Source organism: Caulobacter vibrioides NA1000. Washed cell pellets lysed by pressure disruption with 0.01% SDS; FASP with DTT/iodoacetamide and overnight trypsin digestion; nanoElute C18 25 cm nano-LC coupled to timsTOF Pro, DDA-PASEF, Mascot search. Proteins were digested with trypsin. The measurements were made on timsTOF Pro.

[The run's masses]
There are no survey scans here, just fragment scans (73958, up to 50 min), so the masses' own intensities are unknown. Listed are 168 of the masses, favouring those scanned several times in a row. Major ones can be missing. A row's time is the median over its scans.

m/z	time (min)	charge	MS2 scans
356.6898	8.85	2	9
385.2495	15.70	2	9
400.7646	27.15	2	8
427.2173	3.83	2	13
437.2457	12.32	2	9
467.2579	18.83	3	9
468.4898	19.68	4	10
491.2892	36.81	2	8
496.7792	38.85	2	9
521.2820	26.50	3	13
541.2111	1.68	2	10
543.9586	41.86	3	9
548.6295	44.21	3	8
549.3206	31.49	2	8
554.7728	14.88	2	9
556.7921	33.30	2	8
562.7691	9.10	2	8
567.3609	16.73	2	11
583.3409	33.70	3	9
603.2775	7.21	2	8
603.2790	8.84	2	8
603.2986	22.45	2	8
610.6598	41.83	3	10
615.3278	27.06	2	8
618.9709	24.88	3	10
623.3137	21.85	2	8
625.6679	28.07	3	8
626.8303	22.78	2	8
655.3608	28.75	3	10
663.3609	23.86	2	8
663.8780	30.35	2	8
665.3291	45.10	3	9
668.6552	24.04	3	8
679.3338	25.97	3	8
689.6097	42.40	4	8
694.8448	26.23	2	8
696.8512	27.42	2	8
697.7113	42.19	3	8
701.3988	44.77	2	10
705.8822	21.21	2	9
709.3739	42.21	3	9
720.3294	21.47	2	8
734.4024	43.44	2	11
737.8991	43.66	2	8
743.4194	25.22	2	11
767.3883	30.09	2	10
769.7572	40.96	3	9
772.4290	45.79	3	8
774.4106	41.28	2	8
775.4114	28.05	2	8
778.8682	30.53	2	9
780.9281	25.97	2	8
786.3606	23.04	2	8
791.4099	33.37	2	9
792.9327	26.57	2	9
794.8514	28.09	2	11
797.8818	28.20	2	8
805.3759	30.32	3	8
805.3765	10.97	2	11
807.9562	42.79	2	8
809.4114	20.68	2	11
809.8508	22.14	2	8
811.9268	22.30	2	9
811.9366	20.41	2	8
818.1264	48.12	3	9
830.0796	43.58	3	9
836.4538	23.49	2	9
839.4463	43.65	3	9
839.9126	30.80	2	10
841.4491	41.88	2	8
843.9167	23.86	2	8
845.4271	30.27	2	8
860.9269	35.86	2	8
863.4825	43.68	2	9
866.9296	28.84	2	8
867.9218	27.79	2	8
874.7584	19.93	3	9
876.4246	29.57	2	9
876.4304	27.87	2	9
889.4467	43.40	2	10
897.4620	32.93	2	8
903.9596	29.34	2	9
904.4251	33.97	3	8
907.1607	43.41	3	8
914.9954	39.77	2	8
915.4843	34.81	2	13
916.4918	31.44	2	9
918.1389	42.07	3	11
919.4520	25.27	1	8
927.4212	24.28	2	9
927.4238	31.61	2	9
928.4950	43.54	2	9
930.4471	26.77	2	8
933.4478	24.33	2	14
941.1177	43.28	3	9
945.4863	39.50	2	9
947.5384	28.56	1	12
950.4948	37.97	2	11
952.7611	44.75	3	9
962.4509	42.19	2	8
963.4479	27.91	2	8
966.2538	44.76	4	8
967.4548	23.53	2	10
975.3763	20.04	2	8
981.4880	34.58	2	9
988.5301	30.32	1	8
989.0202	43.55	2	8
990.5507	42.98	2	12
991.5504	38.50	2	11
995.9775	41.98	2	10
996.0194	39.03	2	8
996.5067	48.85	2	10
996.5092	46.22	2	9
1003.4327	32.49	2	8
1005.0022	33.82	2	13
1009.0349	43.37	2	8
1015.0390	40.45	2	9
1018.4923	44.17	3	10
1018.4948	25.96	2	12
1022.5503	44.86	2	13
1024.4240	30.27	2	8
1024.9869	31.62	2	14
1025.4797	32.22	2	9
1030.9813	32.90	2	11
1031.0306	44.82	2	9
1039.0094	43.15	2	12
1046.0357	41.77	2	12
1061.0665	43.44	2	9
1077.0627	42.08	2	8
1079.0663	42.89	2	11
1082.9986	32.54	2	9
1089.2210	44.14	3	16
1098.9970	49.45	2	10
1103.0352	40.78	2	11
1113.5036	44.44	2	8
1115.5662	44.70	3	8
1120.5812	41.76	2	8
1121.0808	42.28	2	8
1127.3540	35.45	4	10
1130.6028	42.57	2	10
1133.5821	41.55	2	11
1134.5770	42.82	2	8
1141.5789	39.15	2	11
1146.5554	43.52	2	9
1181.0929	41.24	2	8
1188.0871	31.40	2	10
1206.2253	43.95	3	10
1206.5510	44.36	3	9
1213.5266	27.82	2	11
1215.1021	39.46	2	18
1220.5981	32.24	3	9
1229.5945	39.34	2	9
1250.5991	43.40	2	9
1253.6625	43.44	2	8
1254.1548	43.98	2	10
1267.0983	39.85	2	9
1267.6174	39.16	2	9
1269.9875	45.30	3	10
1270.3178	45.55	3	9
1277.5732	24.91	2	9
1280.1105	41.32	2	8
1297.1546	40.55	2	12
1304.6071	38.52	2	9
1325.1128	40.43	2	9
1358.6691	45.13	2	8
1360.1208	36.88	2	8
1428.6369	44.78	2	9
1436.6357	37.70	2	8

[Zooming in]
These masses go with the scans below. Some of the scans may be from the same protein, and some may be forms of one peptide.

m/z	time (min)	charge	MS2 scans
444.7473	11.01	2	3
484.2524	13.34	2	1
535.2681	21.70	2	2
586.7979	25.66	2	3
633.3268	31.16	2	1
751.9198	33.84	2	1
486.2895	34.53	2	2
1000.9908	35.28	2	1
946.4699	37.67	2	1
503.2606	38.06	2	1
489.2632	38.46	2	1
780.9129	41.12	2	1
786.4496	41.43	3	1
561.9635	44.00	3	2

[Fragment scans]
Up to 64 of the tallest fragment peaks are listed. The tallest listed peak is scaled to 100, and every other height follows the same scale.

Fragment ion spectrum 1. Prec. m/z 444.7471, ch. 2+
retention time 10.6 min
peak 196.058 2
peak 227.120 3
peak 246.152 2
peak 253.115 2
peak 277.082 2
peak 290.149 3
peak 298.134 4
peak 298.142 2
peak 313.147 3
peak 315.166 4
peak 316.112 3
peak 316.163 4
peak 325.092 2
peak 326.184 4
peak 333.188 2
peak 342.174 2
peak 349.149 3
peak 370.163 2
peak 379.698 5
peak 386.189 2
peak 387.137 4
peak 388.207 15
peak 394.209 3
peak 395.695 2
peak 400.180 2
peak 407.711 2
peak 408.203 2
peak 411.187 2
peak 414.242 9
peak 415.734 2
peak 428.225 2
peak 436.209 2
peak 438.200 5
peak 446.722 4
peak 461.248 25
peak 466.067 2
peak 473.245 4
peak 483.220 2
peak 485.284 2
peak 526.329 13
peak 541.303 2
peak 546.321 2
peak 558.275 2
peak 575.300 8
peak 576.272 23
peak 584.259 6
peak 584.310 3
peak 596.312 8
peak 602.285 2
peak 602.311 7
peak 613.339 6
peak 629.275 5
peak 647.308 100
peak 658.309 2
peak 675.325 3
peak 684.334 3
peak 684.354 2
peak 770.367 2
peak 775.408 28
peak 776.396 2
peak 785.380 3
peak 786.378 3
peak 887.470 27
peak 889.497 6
Ion assignments: 333.188 y3 | 461.248 y5 | 576.272 y6 | 647.308 y7 | 775.408 y8 | 388.207 y8^2 | 316.163 y3-NH3 | 379.698 y8-NH3^2 | 315.166 internal-KAD
ID: LKADGAGTR
Certainty: firm
Source protein: Two-component response regulator (CCNA_01208, A0A0H3C6S3)

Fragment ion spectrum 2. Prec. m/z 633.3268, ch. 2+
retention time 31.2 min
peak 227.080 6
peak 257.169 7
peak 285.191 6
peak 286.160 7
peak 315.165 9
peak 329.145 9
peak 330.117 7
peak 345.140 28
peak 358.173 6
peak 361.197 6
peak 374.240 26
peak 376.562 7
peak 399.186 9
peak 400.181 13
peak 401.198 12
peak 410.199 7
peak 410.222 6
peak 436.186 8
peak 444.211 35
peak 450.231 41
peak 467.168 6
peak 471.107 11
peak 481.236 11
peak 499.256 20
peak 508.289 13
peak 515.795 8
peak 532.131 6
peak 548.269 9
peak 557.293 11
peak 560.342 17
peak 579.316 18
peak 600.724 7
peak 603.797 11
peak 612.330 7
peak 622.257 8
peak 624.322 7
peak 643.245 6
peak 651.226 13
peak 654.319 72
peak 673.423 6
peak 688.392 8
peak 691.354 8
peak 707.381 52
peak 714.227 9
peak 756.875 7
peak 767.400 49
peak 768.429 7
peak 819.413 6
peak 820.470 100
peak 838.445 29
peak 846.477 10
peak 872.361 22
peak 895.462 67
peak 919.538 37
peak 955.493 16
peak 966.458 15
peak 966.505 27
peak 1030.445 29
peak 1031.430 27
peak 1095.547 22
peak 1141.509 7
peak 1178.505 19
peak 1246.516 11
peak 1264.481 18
Ion assignments: 450.231 y4 | 654.319 y6 | 767.400 y7 | 838.445 y8 | 895.462 y9 | 966.505 y10 | 1095.547 y11 | 548.269 y11^2 | 499.256 b6 | 612.330 b7 | 410.199 b5-H2O | 481.236 b6-H2O | 624.322 p-H2O^2 | 329.145 internal-EAGA
ID: AVEAGALGFSTSR
Certainty: firm
Source protein: D-aminoacylase (CCNA_03573, A0A0H3CDF8)
Probably co-isolated: SEQVLQAVAYR (2+), giving 345.140 b3 | 444.211 b4 | 508.289 y4 | 557.293 b5 | 707.381 y6 | 820.470 y7 | 919.538 y8

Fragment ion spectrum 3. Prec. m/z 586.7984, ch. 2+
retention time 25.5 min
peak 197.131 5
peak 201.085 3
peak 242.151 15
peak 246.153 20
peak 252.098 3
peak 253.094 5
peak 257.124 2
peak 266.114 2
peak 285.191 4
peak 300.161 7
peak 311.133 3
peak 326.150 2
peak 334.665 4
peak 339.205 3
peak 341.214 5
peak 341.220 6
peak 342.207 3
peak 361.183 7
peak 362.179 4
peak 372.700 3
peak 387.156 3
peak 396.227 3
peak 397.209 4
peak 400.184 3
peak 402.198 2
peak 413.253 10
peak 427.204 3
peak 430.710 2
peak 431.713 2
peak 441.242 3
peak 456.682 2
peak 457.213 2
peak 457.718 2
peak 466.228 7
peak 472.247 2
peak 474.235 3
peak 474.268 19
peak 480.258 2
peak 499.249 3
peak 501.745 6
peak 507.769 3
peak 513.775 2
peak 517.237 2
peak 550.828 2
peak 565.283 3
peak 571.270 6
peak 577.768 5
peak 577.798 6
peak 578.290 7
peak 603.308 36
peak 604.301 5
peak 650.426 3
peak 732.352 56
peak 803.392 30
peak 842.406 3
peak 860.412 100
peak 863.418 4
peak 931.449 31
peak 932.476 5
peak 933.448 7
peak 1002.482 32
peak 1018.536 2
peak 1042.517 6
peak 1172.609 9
Ion assignments: 246.153 y2 | 361.183 y3 | 474.268 y4 | 603.308 y5 | 732.352 y6 | 803.392 y7 | 402.198 y7^2 | 860.412 y8 | 430.710 y8^2 | 931.449 y9 | 466.228 y9^2 | 1002.482 y10 | 501.745 y10^2 | 242.151 b3 | 441.242 b6 | 842.406 y8-H2O | 457.718 y9-NH3^2 | 413.253 a6 | 577.798 p-H2O^2 | 578.290 p-NH3^2 | 201.085 internal-AE
ID: GLAAGAEEIDAR
Certainty: firm
Source protein: D-aminoacylase (CCNA_03573, A0A0H3CDF8)

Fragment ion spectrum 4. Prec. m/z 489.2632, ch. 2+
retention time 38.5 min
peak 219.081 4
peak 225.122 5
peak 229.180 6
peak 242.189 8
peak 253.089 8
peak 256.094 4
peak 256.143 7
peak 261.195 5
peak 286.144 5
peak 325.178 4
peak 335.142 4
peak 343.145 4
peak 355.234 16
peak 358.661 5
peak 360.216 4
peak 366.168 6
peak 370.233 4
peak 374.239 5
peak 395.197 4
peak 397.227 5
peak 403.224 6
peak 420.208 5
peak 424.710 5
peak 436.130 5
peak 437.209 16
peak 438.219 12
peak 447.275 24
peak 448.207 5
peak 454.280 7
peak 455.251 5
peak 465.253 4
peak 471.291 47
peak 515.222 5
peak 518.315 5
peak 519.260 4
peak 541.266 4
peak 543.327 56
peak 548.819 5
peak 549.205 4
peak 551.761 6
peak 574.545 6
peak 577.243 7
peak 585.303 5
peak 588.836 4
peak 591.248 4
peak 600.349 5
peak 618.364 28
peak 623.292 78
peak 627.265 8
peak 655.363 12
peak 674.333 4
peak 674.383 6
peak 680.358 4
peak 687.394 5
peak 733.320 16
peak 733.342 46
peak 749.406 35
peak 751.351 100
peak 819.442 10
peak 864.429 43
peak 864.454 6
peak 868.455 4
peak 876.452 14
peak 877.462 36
Ion assignments: 437.209 y3 | 623.292 y4 | 751.351 y5 | 864.429 y6 | 355.234 b3 | 733.342 y5-H2O | 577.243 internal-QWFD
ID: LLQWFDR
Certainty: tentative
Source protein: FtsZ-localized protein A (fzlA, A0A0H3CDY2), if the peptide is right

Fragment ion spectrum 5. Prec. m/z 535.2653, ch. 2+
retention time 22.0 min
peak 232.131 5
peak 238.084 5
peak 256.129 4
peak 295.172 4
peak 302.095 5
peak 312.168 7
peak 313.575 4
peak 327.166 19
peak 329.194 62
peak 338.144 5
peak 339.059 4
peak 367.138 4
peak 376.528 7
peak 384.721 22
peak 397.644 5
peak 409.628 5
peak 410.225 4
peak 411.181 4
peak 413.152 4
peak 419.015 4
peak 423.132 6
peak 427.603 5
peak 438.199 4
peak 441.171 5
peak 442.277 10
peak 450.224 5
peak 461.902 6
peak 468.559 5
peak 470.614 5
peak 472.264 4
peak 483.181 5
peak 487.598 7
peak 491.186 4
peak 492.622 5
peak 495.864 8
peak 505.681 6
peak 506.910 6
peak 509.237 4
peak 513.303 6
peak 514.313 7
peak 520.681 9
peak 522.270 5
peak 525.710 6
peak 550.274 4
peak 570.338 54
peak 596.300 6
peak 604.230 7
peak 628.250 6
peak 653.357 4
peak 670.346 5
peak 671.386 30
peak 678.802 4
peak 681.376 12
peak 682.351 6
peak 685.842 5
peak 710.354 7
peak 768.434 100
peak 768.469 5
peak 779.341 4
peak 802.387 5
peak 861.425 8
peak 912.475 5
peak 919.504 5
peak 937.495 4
Ion assignments: 329.194 y3 | 442.277 y4 | 570.338 y6 | 671.386 y7 | 768.434 y8 | 384.721 y8^2 | 302.095 b3 | 628.250 b7 | 312.168 y3-NH3 | 256.129 internal-PTG | 327.166 internal-PTGA
ID: DGEPTGALPGR
Certainty: firm
Source protein: D-aminoacylase (CCNA_03573, A0A0H3CDF8)

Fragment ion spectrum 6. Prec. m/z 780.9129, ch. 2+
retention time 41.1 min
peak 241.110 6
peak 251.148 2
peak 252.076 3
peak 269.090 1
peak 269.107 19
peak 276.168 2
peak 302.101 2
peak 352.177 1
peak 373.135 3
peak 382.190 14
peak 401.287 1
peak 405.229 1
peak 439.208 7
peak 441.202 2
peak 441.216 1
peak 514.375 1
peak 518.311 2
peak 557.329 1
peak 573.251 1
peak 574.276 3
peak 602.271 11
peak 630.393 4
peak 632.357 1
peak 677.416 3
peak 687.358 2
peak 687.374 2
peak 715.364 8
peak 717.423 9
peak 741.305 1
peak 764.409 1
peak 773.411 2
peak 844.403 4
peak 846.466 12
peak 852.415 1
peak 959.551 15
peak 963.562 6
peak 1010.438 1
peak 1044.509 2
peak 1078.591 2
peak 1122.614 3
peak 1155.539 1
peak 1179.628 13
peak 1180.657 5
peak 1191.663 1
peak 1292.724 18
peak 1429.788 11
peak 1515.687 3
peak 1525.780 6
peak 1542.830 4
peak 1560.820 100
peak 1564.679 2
Ion assignments: 276.168 y2 | 630.393 y5 | 717.423 y6 | 846.466 y7 | 959.551 y8 | 1122.614 y9 | 1179.628 y10 | 1292.724 y11 | 1429.788 y12 | 269.107 b2 | 382.190 b3 | 439.208 b4 | 602.271 b5 | 715.364 b6 | 844.403 b7 | 1044.509 b9 | 241.110 a2 | 574.276 a5 | 1560.820 p | 251.148 internal-HL
ID: MHLGYIESLLQTR
Certainty: firm
Source protein: FtsZ-localized protein A (fzlA, A0A0H3CDY2)

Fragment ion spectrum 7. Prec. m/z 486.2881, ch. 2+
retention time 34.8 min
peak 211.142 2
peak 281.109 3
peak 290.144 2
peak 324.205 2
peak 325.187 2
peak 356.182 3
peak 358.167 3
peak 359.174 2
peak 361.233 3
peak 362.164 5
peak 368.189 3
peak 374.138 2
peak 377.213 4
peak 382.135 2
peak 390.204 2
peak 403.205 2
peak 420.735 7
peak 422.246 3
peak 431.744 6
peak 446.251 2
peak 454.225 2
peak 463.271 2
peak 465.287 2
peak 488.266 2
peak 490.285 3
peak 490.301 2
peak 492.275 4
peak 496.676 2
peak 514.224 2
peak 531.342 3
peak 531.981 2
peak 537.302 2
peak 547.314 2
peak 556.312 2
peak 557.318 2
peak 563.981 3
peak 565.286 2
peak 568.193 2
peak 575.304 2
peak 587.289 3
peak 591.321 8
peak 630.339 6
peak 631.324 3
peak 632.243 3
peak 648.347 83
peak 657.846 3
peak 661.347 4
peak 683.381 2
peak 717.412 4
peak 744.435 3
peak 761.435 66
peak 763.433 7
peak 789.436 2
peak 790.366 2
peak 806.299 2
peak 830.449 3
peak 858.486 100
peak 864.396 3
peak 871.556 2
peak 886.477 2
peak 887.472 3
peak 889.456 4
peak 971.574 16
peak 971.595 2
Ion assignments: 490.285 y4 | 591.321 y5 | 648.347 y6 | 761.435 y7 | 858.486 y8 | 211.142 b2 | 630.339 y6-H2O | 631.324 y6-NH3 | 420.735 y8-H2O^2 | 971.574 p
ID: IPLGTMIAR
Certainty: firm
Source protein: D-aminoacylase (CCNA_03573, A0A0H3CDF8)

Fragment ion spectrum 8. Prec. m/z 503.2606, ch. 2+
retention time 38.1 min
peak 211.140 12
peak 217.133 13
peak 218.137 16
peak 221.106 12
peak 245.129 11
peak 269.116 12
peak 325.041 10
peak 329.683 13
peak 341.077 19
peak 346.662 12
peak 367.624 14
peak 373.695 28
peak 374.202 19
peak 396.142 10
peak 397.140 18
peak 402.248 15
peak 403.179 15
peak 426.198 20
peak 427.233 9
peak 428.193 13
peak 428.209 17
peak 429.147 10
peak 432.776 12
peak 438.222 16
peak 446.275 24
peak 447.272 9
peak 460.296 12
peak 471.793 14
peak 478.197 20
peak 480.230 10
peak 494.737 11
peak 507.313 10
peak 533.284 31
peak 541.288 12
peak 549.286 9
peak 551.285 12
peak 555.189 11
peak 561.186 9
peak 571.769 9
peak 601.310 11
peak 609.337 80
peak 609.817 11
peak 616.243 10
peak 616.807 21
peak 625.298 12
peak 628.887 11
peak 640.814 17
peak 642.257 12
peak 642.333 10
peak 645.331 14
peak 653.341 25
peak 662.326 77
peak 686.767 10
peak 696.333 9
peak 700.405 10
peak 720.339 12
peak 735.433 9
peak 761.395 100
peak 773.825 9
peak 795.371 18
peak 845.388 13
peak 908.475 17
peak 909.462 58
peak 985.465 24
Ion assignments: 402.248 y3 | 533.284 y4 | 662.326 y5 | 761.395 y6 | 908.475 y7 | 245.129 b2 | 217.133 a2
ID: PFVEMQVR
Certainty: firm
Source protein: FtsZ-localized protein A (fzlA, A0A0H3CDY2)

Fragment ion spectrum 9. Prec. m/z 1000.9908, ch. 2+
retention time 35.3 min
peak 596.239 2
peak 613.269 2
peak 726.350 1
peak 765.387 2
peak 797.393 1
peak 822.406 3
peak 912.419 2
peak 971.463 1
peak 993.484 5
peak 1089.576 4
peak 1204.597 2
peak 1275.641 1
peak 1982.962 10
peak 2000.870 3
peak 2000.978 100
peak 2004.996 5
Ion assignments: 1089.576 y11 | 1204.597 y12 | 797.393 b8 | 912.419 b9 | 2000.978 p
ID: GANREPATDADIAAM[Oxidation]AAIAR
Certainty: tentative
Source protein: a variant or close relative of D-aminoacylase (CCNA_03573, A0A0H3CDF8), if the peptide is right

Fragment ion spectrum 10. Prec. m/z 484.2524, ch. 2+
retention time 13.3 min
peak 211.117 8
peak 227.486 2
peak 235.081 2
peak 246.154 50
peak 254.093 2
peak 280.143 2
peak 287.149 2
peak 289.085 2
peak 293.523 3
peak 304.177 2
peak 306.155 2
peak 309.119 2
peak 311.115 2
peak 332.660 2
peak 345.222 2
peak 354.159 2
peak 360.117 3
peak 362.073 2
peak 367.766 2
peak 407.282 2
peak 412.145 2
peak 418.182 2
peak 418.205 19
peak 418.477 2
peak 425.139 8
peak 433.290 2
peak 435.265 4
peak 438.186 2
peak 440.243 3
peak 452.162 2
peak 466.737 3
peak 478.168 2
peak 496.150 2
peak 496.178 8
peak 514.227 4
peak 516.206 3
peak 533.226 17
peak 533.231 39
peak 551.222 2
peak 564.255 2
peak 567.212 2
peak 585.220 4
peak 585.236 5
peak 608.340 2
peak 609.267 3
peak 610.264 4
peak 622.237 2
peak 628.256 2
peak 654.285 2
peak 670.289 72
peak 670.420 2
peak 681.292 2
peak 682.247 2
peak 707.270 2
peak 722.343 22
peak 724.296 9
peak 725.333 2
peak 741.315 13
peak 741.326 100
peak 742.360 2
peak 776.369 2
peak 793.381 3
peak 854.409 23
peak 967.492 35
Ion assignments: 246.154 y2 | 418.205 y4 | 533.231 y5 | 670.289 y6 | 741.326 y7 | 854.409 y8 | 435.265 b4 | 722.343 b7 | 793.381 b8 | 516.206 y5-NH3 | 724.296 y7-NH3 | 967.492 p | 425.139 internal-HDGD
ID: LLAHDGDAR
Certainty: firm
Source protein: D-aminoacylase (CCNA_03573, A0A0H3CDF8)

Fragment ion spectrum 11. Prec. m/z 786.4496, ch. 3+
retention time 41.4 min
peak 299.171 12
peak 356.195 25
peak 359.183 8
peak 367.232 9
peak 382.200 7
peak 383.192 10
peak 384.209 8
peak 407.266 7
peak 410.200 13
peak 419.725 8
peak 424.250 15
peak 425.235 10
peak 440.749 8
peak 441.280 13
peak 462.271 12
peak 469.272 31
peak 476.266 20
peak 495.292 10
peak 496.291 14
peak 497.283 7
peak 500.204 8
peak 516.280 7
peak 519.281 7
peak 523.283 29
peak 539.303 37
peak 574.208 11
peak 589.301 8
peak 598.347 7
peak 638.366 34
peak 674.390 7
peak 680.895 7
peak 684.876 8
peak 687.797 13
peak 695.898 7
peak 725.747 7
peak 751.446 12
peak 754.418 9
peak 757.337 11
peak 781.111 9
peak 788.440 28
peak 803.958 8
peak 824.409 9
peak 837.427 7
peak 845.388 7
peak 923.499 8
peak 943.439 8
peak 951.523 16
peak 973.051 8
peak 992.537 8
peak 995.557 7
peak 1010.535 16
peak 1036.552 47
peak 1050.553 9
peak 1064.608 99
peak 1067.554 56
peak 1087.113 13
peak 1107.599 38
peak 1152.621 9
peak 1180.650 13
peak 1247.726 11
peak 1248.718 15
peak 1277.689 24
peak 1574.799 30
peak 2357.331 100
Ion assignments: 539.303 y4 | 638.366 y5 | 751.446 y6 | 923.499 y8 | 1010.535 y9 | 1067.554 y10 | 1180.650 y11 | 1087.113 y20^2 | 951.523 b9 | 476.266 b9^2 | 1064.608 b10 | 674.390 b13^2 | 803.958 b16^2 | 425.235 y7-NH3^2 | 992.537 y9-H2O | 1050.553 y10-NH3 | 973.051 y18-H2O^2 | 2357.331 p
ID: LAPLRDEGVLIIGSGDIVHNLR
Certainty: good
Source protein: Dioxygenase (CCNA_03053, A0A0H3CAM4)

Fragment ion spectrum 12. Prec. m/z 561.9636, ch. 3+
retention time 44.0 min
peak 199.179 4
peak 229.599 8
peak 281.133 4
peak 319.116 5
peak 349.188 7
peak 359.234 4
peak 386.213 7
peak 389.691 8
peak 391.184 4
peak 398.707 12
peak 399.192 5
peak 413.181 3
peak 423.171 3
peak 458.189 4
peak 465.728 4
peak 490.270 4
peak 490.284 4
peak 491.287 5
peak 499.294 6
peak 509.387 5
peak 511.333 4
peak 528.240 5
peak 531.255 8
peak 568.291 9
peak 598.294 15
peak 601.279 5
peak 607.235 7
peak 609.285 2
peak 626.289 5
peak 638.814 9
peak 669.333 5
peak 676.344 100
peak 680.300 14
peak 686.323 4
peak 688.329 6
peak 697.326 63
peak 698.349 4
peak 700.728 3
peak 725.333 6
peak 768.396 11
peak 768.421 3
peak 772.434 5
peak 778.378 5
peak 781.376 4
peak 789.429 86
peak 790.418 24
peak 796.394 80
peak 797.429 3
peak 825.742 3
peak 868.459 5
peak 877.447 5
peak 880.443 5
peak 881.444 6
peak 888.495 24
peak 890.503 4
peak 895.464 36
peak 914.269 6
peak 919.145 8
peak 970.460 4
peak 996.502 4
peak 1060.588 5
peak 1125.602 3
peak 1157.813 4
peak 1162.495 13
Ion assignments: 490.284 y4 | 676.344 y6 | 789.429 y7 | 888.495 y8 | 626.289 b6 | 697.326 b7 | 796.394 b8 | 895.464 b9 | 386.213 y7-H2O^2 | 680.300 b7-NH3 | 778.378 b8-H2O | 389.691 b8-H2O^2 | 877.447 b9-H2O | 598.294 a6 | 669.333 a7 | 768.396 a8
ID: EGRDPAAVVLDAMLAR
Certainty: firm
Source protein: D-aminoacylase (CCNA_03573, A0A0H3CDF8)

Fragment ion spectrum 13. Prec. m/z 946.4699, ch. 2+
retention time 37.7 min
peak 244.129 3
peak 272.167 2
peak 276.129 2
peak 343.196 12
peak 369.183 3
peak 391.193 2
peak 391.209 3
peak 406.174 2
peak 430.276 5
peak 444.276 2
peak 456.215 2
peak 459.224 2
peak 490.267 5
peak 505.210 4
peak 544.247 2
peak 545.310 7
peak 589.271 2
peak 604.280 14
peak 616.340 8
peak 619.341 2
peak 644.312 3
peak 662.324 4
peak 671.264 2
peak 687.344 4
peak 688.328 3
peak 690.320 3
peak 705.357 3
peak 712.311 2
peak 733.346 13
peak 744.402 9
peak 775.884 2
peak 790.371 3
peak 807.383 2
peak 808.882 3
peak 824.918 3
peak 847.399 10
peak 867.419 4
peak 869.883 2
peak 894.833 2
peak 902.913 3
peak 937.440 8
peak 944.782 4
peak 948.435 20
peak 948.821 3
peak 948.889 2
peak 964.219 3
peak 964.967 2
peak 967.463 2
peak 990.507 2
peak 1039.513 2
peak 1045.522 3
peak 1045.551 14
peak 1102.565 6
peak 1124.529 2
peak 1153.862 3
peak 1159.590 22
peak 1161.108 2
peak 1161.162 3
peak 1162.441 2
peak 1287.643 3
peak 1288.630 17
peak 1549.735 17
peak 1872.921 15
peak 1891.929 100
Ion assignments: 430.276 y4 | 545.310 y5 | 616.340 y6 | 744.402 y7 | 1045.551 y10 | 1102.565 y11 | 1159.590 y12 | 1287.643 y14 | 1549.735 y16 | 824.918 y17^2 | 244.129 b3 | 343.196 b4 | 490.267 b5 | 662.324 b7 | 733.346 b8 | 790.371 b9 | 847.399 b10 | 644.312 b7-H2O | 705.357 a8 | 1891.929 p
ID: SGVVFDGAGGPGFQADVGVR
Certainty: firm
Source protein: D-aminoacylase (CCNA_03573, A0A0H3CDF8)

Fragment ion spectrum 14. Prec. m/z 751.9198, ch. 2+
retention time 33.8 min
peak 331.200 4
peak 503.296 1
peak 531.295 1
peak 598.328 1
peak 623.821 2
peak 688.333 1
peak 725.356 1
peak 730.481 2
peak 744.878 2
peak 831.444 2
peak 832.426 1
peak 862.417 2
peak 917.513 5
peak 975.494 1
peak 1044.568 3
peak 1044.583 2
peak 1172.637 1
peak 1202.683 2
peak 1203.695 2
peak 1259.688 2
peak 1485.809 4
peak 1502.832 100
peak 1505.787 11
Ion assignments: 331.200 y3 | 1202.683 y11 | 598.328 b6 | 832.426 b8 | 1044.583 b10 | 1172.637 b11 | 1259.688 b12 | 1502.832 p | 1203.695 y11 M+1
ID: SGRPLSFSLVQSPK
Certainty: good
Source protein: D-aminoacylase (CCNA_03573, A0A0H3CDF8)

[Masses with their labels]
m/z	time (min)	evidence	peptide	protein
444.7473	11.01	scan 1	LKADGAGTR	Two-component response regulator (A0A0H3C6S3)
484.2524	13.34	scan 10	LLAHDGDAR	D-aminoacylase (A0A0H3CDF8)
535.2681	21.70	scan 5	DGEPTGALPGR	D-aminoacylase (A0A0H3CDF8)
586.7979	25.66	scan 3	GLAAGAEEIDAR	D-aminoacylase (A0A0H3CDF8)
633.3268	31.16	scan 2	AVEAGALGFSTSR	D-aminoacylase (A0A0H3CDF8)
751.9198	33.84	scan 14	SGRPLSFSLVQSPK	D-aminoacylase (A0A0H3CDF8)
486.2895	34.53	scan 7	IPLGTMIAR	D-aminoacylase (A0A0H3CDF8)
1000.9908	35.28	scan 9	GANREPATDADIAAM[Oxidation]AAIAR (uncertain)	a variant or close relative of D-aminoacylase (A0A0H3CDF8), if the peptide is right
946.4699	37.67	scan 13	SGVVFDGAGGPGFQADVGVR	D-aminoacylase (A0A0H3CDF8)
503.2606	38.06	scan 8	PFVEMQVR	fzlA
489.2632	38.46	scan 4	LLQWFDR (uncertain)	fzlA, if the peptide is right
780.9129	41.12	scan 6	MHLGYIESLLQTR	fzlA
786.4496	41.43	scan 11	LAPLRDEGVLIIGSGDIVHNLR	Dioxygenase (A0A0H3CAM4)
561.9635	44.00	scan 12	EGRDPAAVVLDAMLAR	D-aminoacylase (A0A0H3CDF8)

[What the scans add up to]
- Scans 2, 3, 5, 7, 10, 12, 13 and 14: 8 peptides of D-aminoacylase (CCNA_03573, A0A0H3CDF8). These scans cover residues 12-31, 41-52, 189-201, 261-274, 348-356, 395-410, 477-485 and 556-566 of its 581 residues. Scan 9 may belong here too.
- Scans 6 and 8: 2 peptides of FtsZ-localized protein A (fzlA, A0A0H3CDY2). These scans cover residues 29-36 and 145-157 of its 228 residues. Scan 4 may belong here too.